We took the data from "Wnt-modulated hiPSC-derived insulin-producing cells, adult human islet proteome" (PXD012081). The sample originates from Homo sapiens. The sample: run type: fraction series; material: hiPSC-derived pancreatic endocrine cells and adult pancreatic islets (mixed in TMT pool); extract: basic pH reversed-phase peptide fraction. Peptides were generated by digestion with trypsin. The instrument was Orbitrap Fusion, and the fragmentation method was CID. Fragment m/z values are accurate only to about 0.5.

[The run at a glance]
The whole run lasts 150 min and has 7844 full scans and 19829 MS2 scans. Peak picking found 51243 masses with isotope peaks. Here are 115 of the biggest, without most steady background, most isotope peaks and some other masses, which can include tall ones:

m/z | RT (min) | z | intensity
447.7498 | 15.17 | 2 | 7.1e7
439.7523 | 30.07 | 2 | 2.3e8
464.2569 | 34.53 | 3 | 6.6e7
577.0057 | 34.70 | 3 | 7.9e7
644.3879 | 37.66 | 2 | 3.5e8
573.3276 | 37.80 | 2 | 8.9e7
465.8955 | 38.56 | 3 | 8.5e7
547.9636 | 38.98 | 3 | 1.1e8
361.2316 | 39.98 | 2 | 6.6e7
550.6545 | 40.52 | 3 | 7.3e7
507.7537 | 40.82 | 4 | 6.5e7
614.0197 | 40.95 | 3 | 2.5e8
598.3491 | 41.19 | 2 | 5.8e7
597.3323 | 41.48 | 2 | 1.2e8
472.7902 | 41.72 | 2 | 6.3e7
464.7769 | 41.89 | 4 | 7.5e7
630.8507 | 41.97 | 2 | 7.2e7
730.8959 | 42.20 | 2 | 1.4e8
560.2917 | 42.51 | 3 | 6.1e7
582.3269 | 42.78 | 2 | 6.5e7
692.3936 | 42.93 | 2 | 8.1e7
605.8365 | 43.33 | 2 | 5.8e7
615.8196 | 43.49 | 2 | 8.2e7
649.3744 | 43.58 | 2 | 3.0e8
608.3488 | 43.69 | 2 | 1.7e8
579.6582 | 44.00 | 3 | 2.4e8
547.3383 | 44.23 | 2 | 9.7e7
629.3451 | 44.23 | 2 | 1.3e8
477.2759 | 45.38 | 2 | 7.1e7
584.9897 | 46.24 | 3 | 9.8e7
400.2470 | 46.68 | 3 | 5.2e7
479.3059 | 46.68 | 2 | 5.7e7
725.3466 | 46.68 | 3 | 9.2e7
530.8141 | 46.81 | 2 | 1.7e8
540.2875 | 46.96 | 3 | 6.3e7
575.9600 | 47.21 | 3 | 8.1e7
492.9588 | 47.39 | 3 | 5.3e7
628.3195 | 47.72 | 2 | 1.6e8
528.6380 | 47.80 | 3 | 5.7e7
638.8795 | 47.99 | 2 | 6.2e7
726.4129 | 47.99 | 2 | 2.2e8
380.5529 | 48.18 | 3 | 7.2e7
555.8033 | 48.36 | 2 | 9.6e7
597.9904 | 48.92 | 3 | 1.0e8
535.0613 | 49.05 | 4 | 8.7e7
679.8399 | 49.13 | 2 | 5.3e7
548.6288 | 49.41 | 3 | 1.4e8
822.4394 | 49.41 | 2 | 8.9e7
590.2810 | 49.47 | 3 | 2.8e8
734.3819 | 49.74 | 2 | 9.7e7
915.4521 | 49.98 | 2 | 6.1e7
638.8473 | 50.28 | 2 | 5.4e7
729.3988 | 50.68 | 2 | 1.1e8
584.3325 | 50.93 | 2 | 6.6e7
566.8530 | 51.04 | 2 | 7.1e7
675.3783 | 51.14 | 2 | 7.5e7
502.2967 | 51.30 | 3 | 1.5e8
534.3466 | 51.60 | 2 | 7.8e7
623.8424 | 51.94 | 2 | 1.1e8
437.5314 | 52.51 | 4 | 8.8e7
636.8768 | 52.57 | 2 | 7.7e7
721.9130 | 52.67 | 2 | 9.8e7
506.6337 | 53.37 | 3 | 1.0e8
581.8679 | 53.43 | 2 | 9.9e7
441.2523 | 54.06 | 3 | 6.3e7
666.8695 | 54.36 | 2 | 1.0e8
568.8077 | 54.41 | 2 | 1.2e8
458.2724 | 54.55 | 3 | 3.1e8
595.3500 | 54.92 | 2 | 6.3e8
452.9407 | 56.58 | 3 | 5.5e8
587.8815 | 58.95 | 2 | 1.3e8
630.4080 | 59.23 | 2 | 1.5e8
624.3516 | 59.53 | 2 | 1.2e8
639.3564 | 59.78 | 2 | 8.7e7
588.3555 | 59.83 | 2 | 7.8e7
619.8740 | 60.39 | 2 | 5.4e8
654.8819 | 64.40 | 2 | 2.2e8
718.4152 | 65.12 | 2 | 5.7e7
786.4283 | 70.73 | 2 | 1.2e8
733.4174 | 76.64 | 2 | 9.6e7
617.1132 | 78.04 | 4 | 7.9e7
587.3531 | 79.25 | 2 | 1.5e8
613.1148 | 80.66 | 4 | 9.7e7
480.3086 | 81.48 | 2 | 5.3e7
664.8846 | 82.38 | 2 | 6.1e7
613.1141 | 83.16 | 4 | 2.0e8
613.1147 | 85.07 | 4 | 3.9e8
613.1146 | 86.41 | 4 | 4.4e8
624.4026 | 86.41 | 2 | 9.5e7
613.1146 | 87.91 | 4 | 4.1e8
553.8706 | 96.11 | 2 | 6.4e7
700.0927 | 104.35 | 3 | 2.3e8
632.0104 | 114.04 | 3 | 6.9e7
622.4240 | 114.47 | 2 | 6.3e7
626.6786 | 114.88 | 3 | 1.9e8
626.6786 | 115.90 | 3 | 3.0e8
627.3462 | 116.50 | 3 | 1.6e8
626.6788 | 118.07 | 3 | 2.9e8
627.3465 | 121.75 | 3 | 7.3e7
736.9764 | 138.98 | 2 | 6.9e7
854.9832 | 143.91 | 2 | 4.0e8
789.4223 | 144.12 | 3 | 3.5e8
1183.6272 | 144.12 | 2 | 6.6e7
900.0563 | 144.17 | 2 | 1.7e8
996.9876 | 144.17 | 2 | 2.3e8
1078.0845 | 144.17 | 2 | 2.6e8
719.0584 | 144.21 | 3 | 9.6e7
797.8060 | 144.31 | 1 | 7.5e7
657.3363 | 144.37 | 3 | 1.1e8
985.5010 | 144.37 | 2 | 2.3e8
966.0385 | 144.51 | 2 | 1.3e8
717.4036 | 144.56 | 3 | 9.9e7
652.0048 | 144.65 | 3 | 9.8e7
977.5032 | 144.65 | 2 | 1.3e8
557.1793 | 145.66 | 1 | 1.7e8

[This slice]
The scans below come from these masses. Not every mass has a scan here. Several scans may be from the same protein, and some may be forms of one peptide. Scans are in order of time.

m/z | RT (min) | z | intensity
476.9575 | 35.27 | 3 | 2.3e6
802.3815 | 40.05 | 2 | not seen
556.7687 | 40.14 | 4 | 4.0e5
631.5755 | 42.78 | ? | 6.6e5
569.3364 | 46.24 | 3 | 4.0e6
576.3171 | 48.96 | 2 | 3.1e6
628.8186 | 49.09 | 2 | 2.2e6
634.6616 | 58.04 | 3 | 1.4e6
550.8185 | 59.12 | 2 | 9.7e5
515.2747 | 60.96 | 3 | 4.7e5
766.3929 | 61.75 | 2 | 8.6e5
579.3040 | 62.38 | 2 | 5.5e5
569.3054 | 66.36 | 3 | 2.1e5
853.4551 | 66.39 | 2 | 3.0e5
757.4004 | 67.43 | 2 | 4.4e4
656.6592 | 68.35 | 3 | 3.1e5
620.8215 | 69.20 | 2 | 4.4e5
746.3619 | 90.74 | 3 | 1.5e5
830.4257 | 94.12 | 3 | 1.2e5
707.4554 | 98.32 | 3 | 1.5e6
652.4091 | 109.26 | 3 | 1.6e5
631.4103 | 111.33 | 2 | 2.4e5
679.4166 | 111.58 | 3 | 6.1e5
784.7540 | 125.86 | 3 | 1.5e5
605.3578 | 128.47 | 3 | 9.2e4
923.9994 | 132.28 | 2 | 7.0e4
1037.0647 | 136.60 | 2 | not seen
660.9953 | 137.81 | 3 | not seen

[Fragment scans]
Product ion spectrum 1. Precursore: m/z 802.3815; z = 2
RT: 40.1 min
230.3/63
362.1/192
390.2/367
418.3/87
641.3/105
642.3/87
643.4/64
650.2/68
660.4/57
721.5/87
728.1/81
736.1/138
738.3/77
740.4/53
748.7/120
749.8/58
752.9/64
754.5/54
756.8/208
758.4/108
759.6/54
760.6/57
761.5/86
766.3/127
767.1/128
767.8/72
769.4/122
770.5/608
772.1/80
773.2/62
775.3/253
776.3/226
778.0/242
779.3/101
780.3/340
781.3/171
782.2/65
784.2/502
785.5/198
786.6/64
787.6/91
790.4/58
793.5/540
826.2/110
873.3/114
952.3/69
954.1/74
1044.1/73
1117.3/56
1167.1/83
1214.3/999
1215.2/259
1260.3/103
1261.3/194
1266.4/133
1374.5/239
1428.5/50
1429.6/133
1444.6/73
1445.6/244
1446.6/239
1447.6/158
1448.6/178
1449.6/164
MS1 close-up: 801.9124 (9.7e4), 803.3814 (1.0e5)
Ranked matches:
  (tmt)-C(cam)PYQGC(cam)TAVYR: high
Source protein: Zinc finger protein 276 (ZNF276, Q8N554)
Identified fragments: 362.1 is a1 | 390.2 is b1 | 650.2 is b3 | 769.4 is y6 | 778.0 is b4 | 793.5 is precursor-H2O^2 | 826.2 is y7 | 1117.3 is y9 | 1214.3 is y10 | 1215.2 is y10+i | 1266.4 is b9 | 1429.6 is b10

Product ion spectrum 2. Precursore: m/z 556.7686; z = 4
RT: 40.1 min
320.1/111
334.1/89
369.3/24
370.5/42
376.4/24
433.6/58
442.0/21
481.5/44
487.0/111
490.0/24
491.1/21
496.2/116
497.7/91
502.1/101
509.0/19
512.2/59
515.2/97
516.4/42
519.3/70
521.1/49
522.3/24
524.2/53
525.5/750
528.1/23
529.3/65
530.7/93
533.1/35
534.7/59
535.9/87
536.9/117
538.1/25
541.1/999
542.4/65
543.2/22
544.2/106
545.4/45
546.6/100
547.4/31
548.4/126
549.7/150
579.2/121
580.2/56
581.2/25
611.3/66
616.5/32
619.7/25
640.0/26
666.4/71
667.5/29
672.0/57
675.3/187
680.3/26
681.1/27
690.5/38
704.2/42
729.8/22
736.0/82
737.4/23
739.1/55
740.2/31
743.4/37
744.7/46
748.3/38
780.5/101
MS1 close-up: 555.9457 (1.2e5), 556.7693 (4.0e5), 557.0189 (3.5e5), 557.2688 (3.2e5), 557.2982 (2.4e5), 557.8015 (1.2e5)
Ranked matches:
  (tmt)-WLHAQQVQQHC(cam)PM(ox)C(cam)R: high
Source protein: Anaphase-promoting complex subunit 11 (ANAPC11, Q9NYG5)
Identified fragments: 496.2 is b10^3 | 529.3 is b2 | 579.2 is y4 | 580.2 is y4+i | 666.4 is b3 | 667.5 is b3+i | 675.3 is b9^2 | 737.4 is b4

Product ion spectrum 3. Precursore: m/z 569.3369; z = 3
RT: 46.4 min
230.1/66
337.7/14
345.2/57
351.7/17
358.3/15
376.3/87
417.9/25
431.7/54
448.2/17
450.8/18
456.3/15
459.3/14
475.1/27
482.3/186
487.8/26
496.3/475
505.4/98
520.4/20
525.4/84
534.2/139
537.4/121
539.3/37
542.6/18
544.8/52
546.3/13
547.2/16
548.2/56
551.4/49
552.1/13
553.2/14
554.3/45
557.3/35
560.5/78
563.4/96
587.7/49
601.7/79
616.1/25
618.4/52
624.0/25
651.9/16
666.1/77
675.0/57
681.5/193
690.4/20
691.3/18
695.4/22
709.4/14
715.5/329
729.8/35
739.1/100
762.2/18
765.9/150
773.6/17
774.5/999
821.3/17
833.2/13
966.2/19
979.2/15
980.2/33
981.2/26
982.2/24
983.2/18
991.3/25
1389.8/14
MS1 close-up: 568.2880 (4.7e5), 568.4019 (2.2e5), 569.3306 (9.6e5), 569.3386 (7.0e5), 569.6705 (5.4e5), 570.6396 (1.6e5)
Ranked matches:
  (tmt)-QK(tmt)EEDIEK(tmt): medium
  (tmt)-QK(tmt)EEDLEK(tmt): very low
These differ only by I and L, which have the same mass.
Source protein: Sodium channel and clathrin linker 1 (SCLT1, Q96NL6) (or a close relative)
Identified fragments for the first candidate: 376.3 is y1 | 431.7 is y5^2 | 496.3 is y6^2 | 505.4 is y2 | 544.8 is b5^2 | 563.4 is precursor-H2O^3 | 601.7 is b6^2 | 618.4 is y3 | 675.0 is y7^2 | 715.5 is b2

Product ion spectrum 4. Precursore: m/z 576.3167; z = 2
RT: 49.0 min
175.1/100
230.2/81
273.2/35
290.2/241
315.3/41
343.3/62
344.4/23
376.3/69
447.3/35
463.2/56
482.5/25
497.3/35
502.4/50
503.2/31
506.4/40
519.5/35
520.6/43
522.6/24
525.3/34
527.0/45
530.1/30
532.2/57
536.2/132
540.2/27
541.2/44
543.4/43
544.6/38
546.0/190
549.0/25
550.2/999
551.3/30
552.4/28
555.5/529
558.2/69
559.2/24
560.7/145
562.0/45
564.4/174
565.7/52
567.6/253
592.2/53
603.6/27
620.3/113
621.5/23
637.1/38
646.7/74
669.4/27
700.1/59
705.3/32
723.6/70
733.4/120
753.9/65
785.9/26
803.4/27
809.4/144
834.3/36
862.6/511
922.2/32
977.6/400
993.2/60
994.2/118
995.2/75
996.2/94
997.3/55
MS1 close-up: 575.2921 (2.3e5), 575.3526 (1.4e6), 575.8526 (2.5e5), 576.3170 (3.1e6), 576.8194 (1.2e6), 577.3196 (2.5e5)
Ranked matches:
  (tmt)-IYNIEDR: high
Source protein: Lysine-specific demethylase 2A (KDM2A, Q9Y2K7)
Identified fragments: 175.1 is y1 | 273.2 is y2-NH3 | 290.2 is y2 | 315.3 is a1 | 343.3 is b1 | 506.4 is b2 | 532.2 is y4 | 567.6 is precursor-H2O^2 | 620.3 is b3 | 621.5 is b3+i | 733.4 is b4 | 809.4 is y6 | 862.6 is b5 | 977.6 is b6

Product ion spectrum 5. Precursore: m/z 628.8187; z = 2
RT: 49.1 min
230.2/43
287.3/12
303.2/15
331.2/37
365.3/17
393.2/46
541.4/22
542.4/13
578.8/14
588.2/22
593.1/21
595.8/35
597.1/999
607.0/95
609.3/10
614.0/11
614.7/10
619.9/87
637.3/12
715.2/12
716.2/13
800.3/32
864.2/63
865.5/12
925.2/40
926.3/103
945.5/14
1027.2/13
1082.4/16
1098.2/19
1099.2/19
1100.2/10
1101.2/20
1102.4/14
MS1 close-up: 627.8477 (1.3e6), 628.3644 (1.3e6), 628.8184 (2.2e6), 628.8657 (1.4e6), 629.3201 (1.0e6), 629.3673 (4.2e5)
Ranked matches:
  (tmt)-YPFPM(ox)SNR: fairly high
Source protein: Phosphatidylcholine transfer protein (PCTP, Q9UKL6)
Identified fragments: 393.2 is b1 | 619.9 is precursor-H2O^2 | 864.2 is y7

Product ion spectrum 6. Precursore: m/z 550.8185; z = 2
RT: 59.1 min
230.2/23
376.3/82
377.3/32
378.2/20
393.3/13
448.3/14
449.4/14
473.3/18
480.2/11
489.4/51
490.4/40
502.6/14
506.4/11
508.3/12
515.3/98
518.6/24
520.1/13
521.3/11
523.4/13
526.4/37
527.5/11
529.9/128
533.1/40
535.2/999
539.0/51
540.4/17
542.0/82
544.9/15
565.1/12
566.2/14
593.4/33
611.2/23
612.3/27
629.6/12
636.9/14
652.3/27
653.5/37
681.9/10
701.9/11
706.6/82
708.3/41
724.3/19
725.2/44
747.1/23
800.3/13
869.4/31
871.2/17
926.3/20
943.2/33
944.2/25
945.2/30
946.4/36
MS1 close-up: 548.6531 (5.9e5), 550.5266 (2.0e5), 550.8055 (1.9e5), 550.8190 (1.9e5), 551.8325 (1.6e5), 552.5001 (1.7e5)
Ranked matches:
  (tmt)-YSIIYGR: fairly high
Source protein: NGFI-A-binding protein 2 (NAB2, Q15742)
Identified fragments: 542.0 is precursor-H2O^2 | 593.4 is b3 | 706.6 is b4 | 708.3 is y6 | 869.4 is b5

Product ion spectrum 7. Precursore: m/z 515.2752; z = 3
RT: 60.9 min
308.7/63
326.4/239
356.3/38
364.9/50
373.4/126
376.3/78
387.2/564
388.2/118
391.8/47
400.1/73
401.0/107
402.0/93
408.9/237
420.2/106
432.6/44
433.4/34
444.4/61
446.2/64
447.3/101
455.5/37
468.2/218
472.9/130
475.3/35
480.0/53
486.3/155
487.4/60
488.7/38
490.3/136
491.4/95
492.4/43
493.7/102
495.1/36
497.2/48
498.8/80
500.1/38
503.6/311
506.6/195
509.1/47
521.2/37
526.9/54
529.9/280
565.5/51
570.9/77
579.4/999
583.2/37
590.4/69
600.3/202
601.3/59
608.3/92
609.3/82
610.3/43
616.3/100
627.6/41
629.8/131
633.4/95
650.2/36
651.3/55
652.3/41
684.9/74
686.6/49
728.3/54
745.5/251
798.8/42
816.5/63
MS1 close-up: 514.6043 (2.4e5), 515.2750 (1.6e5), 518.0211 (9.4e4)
Ranked matches:
  (tmt)-C(cam)ILEAQNVPDR: high
Source protein: Immunoglobulin superfamily member 3 (IGSF3, O75054)
Identified fragments: 387.2 is y3 | 388.2 is y3+i | 408.9 is b5^2 | 472.9 is b6^2 | 475.3 is a2 | 486.3 is y4 | 487.4 is y4+i | 529.9 is b7^2 | 579.4 is b8^2 | 600.3 is y5 | 601.3 is y5+i | 616.3 is b3 | 728.3 is y6 | 745.5 is b4 | 816.5 is b5

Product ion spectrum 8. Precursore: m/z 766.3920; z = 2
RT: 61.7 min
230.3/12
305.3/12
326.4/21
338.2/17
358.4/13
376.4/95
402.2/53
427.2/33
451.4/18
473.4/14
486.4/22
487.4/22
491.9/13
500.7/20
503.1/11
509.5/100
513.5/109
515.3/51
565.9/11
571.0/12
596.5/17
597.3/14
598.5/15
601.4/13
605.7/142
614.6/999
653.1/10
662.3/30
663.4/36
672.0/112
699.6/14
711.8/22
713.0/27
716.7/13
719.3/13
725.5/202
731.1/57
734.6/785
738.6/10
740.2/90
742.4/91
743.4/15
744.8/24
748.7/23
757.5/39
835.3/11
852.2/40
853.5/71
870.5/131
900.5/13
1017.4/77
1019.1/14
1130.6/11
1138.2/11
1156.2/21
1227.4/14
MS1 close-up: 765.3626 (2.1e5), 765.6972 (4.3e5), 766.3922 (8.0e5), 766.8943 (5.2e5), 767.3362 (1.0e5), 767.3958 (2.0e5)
Ranked matches:
  (ac)-M(ox)DPLFQQTHK(tmt): high
Source protein: Golgi SNAP receptor complex member 2 (GOSR2, O14653)
Identified fragments: 376.4 is y1 | 402.2 is b3 | 487.4 is a4 | 509.5 is y6^2 | 513.5 is y2 | 515.3 is b4 | 605.7 is y8-H2O^2 | 614.6 is y8^2 or y3 | 662.3 is b5 | 672.0 is y9^2 | 725.5 is y4-NH3 | 742.4 is y4 | 743.4 is y4+i | 757.5 is precursor-H2O^2 | 853.5 is y5-NH3 | 870.5 is y5

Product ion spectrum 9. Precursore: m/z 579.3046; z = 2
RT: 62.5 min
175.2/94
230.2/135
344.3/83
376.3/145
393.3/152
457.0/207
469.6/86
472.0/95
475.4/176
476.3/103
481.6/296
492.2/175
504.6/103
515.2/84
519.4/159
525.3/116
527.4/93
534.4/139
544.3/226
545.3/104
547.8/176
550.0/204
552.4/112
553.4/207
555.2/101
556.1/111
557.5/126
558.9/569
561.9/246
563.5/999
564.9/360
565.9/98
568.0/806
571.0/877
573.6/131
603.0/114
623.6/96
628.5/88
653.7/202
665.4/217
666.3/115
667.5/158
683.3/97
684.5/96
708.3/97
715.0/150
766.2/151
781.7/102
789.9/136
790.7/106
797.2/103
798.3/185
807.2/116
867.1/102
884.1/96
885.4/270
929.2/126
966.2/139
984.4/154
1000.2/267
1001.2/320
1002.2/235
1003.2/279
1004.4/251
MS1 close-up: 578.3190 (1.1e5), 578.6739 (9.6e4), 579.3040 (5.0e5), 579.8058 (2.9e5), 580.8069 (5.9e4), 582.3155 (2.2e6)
Ranked matches:
  (tmt)-YC(cam)LMSVR: fairly high
Source protein: Lysine-specific demethylase 2A (KDM2A, Q9Y2K7) (or a close relative)
Identified fragments: 175.2 is y1 | 393.3 is b1 | 492.2 is y4 | 525.3 is a2 | 553.4 is b2 | 797.2 is b4

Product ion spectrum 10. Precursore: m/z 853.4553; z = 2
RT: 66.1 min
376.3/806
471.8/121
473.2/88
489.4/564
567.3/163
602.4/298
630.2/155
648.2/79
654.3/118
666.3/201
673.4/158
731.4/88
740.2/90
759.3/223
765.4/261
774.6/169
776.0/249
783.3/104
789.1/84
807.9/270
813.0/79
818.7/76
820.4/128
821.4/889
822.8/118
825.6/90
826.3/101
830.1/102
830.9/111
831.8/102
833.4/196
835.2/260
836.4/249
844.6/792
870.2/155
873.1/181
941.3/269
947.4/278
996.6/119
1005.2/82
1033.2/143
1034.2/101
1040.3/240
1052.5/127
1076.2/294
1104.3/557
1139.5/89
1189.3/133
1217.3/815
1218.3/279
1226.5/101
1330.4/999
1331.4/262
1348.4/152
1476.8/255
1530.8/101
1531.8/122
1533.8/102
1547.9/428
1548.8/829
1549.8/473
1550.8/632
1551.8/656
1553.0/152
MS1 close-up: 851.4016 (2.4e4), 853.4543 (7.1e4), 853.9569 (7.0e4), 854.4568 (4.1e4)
Ranked matches:
  (tmt)-SYSVVASEYDK(tmt): high
Source protein: E3 ubiquitin-protein ligase MYCBP2 (MYCBP2, O75592)
Identified fragments: 376.3 is y1 | 473.2 is y2-H2O | 567.3 is b3 | 648.2 is b4-H2O | 654.3 is y3 | 666.3 is b4 | 765.4 is b5 | 783.3 is y4 | 844.6 is precursor-H2O^2 | 870.2 is y5 | 941.3 is y6 | 1040.3 is y7 | 1052.5 is b8 | 1139.5 is y8 | 1226.5 is y9 | 1330.4 is b10 | 1331.4 is b10+i

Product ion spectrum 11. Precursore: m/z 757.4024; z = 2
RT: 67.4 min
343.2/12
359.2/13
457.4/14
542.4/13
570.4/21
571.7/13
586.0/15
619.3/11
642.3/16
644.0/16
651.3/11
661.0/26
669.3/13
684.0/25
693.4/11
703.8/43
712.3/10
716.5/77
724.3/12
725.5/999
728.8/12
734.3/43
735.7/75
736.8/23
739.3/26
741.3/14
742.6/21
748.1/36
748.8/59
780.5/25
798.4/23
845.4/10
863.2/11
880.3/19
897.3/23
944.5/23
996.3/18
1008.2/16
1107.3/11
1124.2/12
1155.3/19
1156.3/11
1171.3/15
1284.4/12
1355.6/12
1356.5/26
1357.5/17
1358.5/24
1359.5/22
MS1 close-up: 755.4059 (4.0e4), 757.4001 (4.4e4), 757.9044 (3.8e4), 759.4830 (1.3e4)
Ranked matches:
  (tmt)-LFEDGEM(ox)AK(tmt): low
Source protein: Diacylglycerol kinase alpha (DGKA, P23743), if the peptide is right
Identified fragments: 716.5 is b4-H2O | 734.3 is b4 | 780.5 is y5

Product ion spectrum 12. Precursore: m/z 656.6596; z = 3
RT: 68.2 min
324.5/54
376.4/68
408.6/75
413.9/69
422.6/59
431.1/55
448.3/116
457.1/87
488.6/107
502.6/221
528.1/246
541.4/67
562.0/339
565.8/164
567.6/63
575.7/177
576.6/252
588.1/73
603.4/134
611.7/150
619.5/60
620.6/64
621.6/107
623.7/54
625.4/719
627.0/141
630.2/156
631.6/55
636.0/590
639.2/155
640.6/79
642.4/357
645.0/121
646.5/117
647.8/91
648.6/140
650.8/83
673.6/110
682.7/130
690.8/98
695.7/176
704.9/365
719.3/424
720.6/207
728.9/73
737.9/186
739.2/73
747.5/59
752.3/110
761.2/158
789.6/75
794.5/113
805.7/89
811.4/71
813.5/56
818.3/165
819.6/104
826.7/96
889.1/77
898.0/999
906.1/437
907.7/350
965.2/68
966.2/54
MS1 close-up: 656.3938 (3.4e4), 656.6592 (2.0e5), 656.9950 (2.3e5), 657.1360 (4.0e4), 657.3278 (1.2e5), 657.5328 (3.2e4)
Ranked matches:
  (tmt)-ERC(cam)PAC(cam)FVGTITGDR: high
Source protein: Phosphoribosylformylglycinamidine synthase (PFAS, O15067)
Identified fragments: 431.1 is y4-NH3 | 448.3 is y4 | 575.7 is b7^2 | 625.4 is b8^2 | 645.0 is b9-H2O^2 | 650.8 is precursor-H2O^3 | 719.3 is y7 | 761.2 is b11^2 | 805.7 is y14^2 | 811.4 is b12^2 | 818.3 is y8

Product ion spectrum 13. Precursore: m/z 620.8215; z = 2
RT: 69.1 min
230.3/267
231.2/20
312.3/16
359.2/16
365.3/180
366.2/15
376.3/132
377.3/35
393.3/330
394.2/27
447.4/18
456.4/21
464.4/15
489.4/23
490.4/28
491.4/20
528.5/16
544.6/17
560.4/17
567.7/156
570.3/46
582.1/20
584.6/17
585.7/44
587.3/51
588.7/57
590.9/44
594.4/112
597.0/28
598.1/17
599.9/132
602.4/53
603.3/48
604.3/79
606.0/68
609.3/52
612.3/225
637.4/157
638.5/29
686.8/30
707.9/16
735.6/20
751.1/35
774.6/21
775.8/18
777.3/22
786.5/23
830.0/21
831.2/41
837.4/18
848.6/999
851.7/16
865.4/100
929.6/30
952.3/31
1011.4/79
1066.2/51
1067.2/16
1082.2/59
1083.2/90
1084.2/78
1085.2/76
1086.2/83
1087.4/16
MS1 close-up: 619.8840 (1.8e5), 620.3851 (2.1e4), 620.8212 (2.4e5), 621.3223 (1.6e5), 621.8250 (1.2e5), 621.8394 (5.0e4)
Ranked matches:
  (tmt)-YPFPMSNR: high
Source protein: Phosphatidylcholine transfer protein (PCTP, Q9UKL6)
Identified fragments: 365.3 is a1 | 376.3 is y3 or y6^2 | 393.3 is b1 | 394.2 is b1+i | 489.4 is y4-H2O | 587.3 is y5-NH3 | 604.3 is y5 | 609.3 is a3 | 637.4 is b3 | 638.5 is b3+i | 848.6 is y7 | 865.4 is b5

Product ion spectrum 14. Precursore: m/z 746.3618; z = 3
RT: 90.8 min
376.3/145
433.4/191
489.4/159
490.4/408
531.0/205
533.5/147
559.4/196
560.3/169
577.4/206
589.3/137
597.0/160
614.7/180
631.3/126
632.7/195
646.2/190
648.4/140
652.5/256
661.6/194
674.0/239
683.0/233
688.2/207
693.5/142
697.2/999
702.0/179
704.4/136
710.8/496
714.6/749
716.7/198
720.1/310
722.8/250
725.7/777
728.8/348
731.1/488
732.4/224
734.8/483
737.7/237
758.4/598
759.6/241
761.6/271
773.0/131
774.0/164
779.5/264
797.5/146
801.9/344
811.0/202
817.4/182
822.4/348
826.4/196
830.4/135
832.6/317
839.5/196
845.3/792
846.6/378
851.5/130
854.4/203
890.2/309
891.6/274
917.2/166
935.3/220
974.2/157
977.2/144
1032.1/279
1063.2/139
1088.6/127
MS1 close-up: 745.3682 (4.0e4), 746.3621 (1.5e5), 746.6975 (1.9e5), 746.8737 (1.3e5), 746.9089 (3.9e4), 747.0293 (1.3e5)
Ranked matches:
  (tmt)-MEVGPFSTGQESPTAENAR: high
Source protein: Ribosomal biogenesis protein LAS1L (LAS1L, Q9Y4W2)
Identified fragments: 489.4 is y4 | 490.4 is b2 | 589.3 is b3 | 646.2 is b4 | 697.2 is b11^2 | 758.4 is y7 | 839.5 is b14^2 | 845.3 is y8 | 890.2 is b6 | 1032.1 is b18^2

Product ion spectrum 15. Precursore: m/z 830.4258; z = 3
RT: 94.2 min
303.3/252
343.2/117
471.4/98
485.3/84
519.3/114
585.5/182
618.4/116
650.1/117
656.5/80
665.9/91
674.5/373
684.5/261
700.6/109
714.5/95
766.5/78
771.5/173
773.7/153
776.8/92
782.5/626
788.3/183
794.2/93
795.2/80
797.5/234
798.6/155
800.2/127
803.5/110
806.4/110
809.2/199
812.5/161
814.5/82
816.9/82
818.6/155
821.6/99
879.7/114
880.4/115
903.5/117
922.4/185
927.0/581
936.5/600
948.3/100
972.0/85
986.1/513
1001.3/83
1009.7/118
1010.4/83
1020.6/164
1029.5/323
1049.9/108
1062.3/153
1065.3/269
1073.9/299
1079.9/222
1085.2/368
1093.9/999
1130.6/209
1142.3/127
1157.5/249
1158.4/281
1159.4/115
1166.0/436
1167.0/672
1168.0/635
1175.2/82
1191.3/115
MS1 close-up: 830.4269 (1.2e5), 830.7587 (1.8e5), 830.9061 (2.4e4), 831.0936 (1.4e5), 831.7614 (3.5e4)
Ranked matches:
  (tmt)-LQNVLESERENC(cam)GLVSEQR: high
Source protein: Sodium channel and clathrin linker 1 (SCLT1, Q96NL6)
Identified fragments: 303.3 is y2 | 343.2 is b1 | 471.4 is b2 | 519.3 is y4 | 585.5 is b3 | 618.4 is y5 | 650.1 is b9^2 | 674.5 is y11^2 | 684.5 is b4 | 714.5 is b10^2 or y6-NH3 | 771.5 is b11^2 or y7-NH3 | 782.5 is y13^2 | 788.3 is y7 | 797.5 is b5 | 798.6 is b5+i | 903.5 is y15^2 | 936.5 is b14^2 | 986.1 is b15^2 | 1010.4 is y17^2 | 1029.5 is b16^2 | 1073.9 is y18^2 | 1085.2 is b17-H2O^2 | 1093.9 is b17^2 | 1158.4 is b18^2

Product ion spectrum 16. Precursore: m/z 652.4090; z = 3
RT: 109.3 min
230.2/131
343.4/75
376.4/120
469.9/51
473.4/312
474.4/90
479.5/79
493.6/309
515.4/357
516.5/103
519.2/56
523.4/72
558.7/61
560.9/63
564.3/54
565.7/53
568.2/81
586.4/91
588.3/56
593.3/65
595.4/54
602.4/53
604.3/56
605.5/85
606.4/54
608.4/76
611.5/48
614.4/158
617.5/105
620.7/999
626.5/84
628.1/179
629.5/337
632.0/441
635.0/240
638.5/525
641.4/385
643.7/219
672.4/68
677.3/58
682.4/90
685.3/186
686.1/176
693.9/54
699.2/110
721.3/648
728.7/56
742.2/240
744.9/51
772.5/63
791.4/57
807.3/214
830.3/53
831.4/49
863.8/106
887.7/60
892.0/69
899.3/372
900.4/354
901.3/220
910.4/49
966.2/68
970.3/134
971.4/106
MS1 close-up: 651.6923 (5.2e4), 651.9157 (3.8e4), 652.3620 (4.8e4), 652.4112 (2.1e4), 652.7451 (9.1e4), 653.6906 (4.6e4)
Ranked matches:
  (tmt)-IGDLK(tmt)PTGEIPK(tmt): high
Source protein: Protein DENND6A (DENND6A, Q8IWF6)
Identified fragments: 343.4 is b1 | 376.4 is y1 | 473.4 is y2 | 474.4 is y2+i | 493.6 is b5^2 | 515.4 is b3 | 516.5 is b3+i | 586.4 is y3 | 620.7 is b8^2 | 685.3 is b9^2 | 721.3 is y9^2 | 742.2 is b10^2 | 772.5 is y5 | 807.3 is y11^2

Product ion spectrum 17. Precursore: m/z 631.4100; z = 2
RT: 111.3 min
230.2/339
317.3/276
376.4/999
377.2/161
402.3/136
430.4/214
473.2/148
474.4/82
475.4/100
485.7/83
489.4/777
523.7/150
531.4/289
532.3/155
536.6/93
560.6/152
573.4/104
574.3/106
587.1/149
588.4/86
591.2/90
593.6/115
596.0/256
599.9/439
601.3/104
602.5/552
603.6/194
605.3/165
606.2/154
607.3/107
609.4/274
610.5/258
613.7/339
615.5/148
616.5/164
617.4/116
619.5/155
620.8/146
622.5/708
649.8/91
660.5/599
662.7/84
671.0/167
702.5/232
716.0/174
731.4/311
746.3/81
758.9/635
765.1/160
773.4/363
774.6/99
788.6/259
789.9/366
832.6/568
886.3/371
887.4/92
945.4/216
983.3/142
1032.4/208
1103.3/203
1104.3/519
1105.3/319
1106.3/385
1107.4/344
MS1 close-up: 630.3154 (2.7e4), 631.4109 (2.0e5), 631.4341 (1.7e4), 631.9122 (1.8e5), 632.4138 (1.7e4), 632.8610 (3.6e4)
Ranked matches:
  (tmt)-SLTEILK(tmt): low
  (tmt)-SITELLK(tmt): low
These differ only by I and L, which have the same mass.
Source protein: Exocyst complex component 6B (EXOC6B, Q9Y2D4) (or a close relative)
Identified fragments for the first candidate: 317.3 is b1 | 376.4 is y1 | 377.2 is y1+i | 402.3 is a2 | 430.4 is b2 | 489.4 is y2 | 531.4 is b3 | 602.5 is y3 | 603.6 is y3+i | 622.5 is precursor-H2O^2 | 660.5 is b4 | 731.4 is y4 | 773.4 is b5 | 832.6 is y5

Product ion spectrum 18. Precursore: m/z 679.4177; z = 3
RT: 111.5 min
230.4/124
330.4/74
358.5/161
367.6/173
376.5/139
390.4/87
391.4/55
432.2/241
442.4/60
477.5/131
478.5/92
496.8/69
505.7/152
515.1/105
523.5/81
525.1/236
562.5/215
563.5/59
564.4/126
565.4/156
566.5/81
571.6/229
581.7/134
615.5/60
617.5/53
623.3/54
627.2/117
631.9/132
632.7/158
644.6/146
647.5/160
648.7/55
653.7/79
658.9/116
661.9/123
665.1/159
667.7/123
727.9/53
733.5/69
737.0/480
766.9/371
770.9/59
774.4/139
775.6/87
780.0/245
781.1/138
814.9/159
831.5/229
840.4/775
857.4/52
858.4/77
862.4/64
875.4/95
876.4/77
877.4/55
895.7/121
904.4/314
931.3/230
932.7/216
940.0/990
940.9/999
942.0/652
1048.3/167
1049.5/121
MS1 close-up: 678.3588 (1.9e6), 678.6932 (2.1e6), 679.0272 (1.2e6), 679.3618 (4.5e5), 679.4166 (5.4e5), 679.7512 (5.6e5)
Ranked matches:
  (tmt)-QFGIVTIGEEK(tmt)K(tmt): high
Source protein: Neuronal membrane glycoprotein M6-a (GPM6A, P51674)
Identified fragments: 330.4 is a1 | 358.5 is b1 or y1-H2O | 367.6 is y2^2 | 376.5 is y1 | 432.2 is y3^2 | 477.5 is a2 | 505.7 is b2 or y10-H2O^3 | 523.5 is b8^2 | 525.1 is y5^2 | 562.5 is b3 | 563.5 is b3+i | 581.7 is y6^2 | 623.3 is y7-H2O^2 | 766.9 is y10^2 | 840.4 is y11^2

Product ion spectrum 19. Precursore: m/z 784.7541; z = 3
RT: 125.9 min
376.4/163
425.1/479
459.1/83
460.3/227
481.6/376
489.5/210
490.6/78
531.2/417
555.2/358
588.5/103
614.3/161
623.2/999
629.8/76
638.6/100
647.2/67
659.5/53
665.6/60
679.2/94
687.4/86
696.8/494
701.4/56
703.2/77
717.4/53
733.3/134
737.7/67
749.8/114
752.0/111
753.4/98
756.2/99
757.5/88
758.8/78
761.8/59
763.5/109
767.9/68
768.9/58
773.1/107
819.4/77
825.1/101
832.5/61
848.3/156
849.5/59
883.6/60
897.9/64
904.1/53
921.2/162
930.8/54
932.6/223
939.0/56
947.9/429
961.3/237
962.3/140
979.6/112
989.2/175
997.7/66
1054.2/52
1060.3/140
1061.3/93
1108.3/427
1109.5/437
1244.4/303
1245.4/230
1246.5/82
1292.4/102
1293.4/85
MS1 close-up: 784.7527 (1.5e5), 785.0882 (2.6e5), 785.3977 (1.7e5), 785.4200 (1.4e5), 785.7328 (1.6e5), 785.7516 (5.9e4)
Ranked matches:
  (tmt)-AASQNM(ox)IFPSPGSC(cam)AVLK(tmt): high
Source protein: E3 ubiquitin-protein ligase MYCBP2 (MYCBP2, O75592)
Identified fragments: 459.1 is b3 | 531.2 is y8^2 | 623.2 is y10^2 | 696.8 is y11^2 | 701.4 is b5 | 819.4 is y5 | 848.3 is b6 | 849.5 is b6+i | 883.6 is y14^2 | 932.6 is b16^2 | 947.9 is y15^2 | 961.3 is b7 | 962.3 is b7+i | 989.2 is b17^2 | 1060.3 is y8 | 1061.3 is y8+i | 1108.3 is b8 | 1244.4 is y10 | 1245.4 is y10+i | 1292.4 is b10 | 1293.4 is b10+i

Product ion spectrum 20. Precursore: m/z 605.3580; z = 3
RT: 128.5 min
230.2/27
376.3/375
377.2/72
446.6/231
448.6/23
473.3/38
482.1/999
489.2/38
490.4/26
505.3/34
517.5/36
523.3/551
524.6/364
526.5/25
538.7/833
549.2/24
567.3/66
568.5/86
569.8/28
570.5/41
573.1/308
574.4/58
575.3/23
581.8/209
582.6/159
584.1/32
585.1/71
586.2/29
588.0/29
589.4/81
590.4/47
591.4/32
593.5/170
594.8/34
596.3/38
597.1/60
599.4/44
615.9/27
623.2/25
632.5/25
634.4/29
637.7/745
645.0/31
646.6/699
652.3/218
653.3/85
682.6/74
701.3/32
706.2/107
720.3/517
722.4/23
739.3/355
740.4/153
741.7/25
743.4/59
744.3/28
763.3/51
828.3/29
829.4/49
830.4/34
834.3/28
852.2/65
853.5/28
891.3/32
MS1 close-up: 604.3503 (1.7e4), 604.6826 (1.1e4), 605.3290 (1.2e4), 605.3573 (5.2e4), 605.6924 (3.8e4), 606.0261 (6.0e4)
Ranked matches:
  (tmt)-HISPVQALSEFK(tmt): high
Source protein: Catenin alpha-2 (CTNNA2, P26232)
Identified fragments: 376.3 is y1 | 377.2 is y1+i | 446.6 is b6^2 | 482.1 is b7^2 | 523.3 is y2 | 538.7 is b8^2 | 567.3 is b3 | 581.8 is b9^2 | 634.4 is y3-H2O | 646.6 is b10^2 | 652.3 is y3 | 653.3 is y3+i | 720.3 is b11^2 | 722.4 is y4-NH3 | 739.3 is y4 | 740.4 is y4+i

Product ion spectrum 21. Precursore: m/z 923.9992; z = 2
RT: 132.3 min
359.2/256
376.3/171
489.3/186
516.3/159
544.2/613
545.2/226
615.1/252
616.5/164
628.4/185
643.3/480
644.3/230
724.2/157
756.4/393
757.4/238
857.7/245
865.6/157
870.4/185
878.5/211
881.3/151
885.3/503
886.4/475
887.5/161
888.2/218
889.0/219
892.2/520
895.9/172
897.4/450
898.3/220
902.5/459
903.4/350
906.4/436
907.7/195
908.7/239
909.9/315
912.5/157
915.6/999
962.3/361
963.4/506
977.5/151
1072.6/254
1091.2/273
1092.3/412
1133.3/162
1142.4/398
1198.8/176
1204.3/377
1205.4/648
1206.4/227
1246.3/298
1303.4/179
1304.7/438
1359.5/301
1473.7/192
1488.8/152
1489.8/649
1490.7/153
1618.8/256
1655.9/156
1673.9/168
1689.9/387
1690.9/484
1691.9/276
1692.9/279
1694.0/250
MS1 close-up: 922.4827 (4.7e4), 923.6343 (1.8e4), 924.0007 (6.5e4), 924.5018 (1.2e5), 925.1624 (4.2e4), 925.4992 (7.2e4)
Ranked matches:
  (tmt)-EGQVLEC(cam)SLINSIR: fairly high
Source protein: 1-phosphatidylinositol 4,5-bisphosphate phosphodiesterase beta-4 (PLCB4, Q15147)
Identified fragments: 359.2 is b1 | 489.3 is y4 | 516.3 is a3 | 544.2 is b3 | 545.2 is b3+i | 643.3 is b4 | 644.3 is b4+i | 756.4 is b5 | 757.4 is b5+i | 885.3 is b6 | 962.3 is y8 | 1091.2 is y9 | 1204.3 is y10 | 1303.4 is y11 | 1488.8 is y13

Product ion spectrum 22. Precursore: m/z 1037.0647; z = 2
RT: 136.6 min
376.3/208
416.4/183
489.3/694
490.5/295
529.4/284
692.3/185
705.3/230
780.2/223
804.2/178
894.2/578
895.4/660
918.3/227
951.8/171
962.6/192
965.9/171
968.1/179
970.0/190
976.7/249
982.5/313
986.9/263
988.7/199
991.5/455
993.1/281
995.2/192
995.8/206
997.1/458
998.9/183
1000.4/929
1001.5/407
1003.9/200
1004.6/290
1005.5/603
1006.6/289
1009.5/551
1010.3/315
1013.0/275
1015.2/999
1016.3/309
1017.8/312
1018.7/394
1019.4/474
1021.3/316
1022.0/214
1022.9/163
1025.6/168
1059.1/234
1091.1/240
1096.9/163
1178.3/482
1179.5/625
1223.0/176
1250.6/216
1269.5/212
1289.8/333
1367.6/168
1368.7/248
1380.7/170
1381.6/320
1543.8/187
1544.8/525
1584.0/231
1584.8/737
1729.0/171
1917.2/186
Ranked matches:
  (tmt)-DAIYSDSSSLVTDLK(tmt) picked at isotope +1: high
Source protein: E3 ubiquitin-protein ligase MYCBP2 (MYCBP2, O75592)
Identified fragments: 376.3 is y1 | 489.3 is y2 | 529.4 is b3 | 692.3 is b4 | 705.3 is y4 | 804.2 is y5 | 894.2 is b6 | 1004.6 is y7 | 1178.3 is y9 | 1367.6 is b11 | 1380.7 is y11 | 1543.8 is y12

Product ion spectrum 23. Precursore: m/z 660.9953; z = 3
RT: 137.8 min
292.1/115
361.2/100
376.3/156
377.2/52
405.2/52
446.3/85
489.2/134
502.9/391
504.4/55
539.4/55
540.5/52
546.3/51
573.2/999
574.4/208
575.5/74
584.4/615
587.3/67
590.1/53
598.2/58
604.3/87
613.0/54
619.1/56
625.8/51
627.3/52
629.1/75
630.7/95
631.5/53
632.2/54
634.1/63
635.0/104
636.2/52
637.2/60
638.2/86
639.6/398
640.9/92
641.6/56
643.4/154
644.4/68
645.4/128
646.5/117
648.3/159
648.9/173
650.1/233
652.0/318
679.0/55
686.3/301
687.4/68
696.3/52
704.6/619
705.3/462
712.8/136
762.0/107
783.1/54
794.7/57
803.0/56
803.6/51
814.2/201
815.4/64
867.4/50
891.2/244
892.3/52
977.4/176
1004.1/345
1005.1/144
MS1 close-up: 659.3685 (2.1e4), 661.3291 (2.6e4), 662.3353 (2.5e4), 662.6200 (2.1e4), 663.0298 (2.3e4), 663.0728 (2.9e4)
Ranked matches:
  (tmt)-ENGTMEIYQLPDWR: high
Source protein: Cleavage and polyadenylation specificity factor subunit 1 (CPSF1, Q10570)
Identified fragments: 361.2 is y2 | 446.3 is b6^2 | 489.2 is y7^2 | 502.9 is b7^2 | 573.2 is y4 | 574.4 is y4+i | 584.4 is b8^2 | 648.3 is b9^2 | 686.3 is y5 | 687.4 is y5+i | 704.6 is b10^2 | 762.0 is b5 | 814.2 is y6 | 815.4 is y6+i | 891.2 is b6 | 892.3 is b6+i | 977.4 is y7 | 1004.1 is b7 | 1005.1 is b7+i

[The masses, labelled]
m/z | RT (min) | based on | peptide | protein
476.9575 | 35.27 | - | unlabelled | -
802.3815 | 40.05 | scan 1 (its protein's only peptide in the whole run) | (tmt)-C(cam)PYQGC(cam)TAVYR | ZNF276 (rests on one peptide)
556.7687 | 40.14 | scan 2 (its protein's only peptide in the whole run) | (tmt)-WLHAQQVQQHC(cam)PM(ox)C(cam)R | ANAPC11 (rests on one peptide)
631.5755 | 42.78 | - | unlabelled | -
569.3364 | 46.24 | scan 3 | (tmt)-QK(tmt)EEDIEK(tmt) (I or L uncertain) | SCLT1 (or a close relative)
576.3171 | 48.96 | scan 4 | (tmt)-IYNIEDR | KDM2A
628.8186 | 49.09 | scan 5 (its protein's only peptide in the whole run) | (tmt)-YPFPM(ox)SNR | PCTP (rests on one peptide)
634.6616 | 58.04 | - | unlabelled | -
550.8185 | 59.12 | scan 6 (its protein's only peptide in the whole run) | (tmt)-YSIIYGR | NAB2 (rests on one peptide)
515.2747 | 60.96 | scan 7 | (tmt)-C(cam)ILEAQNVPDR | IGSF3
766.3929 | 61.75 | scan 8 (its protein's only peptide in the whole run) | (ac)-M(ox)DPLFQQTHK(tmt) | GOSR2 (rests on one peptide)
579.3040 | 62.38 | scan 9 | (tmt)-YC(cam)LMSVR | KDM2A (or a close relative)
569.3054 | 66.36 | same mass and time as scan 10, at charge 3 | (tmt)-SYSVVASEYDK(tmt) | MYCBP2
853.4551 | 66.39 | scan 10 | (tmt)-SYSVVASEYDK(tmt) | MYCBP2
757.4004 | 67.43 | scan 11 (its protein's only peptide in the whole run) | (tmt)-LFEDGEM(ox)AK(tmt) (uncertain) | DGKA, if the peptide is right (rests on one peptide)
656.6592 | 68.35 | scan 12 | (tmt)-ERC(cam)PAC(cam)FVGTITGDR | PFAS
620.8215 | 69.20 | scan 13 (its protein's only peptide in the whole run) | (tmt)-YPFPMSNR | PCTP (rests on one peptide)
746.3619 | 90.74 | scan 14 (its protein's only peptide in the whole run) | (tmt)-MEVGPFSTGQESPTAENAR | LAS1L (rests on one peptide)
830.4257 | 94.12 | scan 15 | (tmt)-LQNVLESERENC(cam)GLVSEQR | SCLT1
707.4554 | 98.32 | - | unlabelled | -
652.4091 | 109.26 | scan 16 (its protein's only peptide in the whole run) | (tmt)-IGDLK(tmt)PTGEIPK(tmt) | DENND6A (rests on one peptide)
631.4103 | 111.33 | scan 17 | (tmt)-SLTEILK(tmt) (I or L uncertain) | EXOC6B (or a close relative)
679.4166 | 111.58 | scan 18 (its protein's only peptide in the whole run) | (tmt)-QFGIVTIGEEK(tmt)K(tmt) | GPM6A (rests on one peptide)
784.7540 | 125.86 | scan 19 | (tmt)-AASQNM(ox)IFPSPGSC(cam)AVLK(tmt) | MYCBP2
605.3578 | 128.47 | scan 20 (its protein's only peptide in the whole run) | (tmt)-HISPVQALSEFK(tmt) | CTNNA2 (rests on one peptide)
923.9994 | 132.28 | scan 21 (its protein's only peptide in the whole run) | (tmt)-EGQVLEC(cam)SLINSIR | PLCB4 (rests on one peptide)
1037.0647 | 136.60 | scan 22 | (tmt)-DAIYSDSSSLVTDLK(tmt) picked at isotope +1 | MYCBP2
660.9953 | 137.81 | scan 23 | (tmt)-ENGTMEIYQLPDWR | CPSF1

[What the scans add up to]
- Scans 3 and 15: 2 peptides of Sodium channel and clathrin linker 1 (SCLT1, Q96NL6). These scans cover residues 356-363 and 495-513 of its 688 residues. 1 of the peptides could also come from a close relative.
- Scans 4 and 9: 2 peptides of Lysine-specific demethylase 2A (KDM2A, Q9Y2K7). These scans cover residues 199-205 and 311-317 of its 1162 residues. 1 of the peptides could also come from a close relative.
- Scans 10, 19 and 22: 3 peptides of E3 ubiquitin-protein ligase MYCBP2 (MYCBP2, O75592). These scans cover residues 665-679, 3177-3194 and 3476-3486 of its 4678 residues.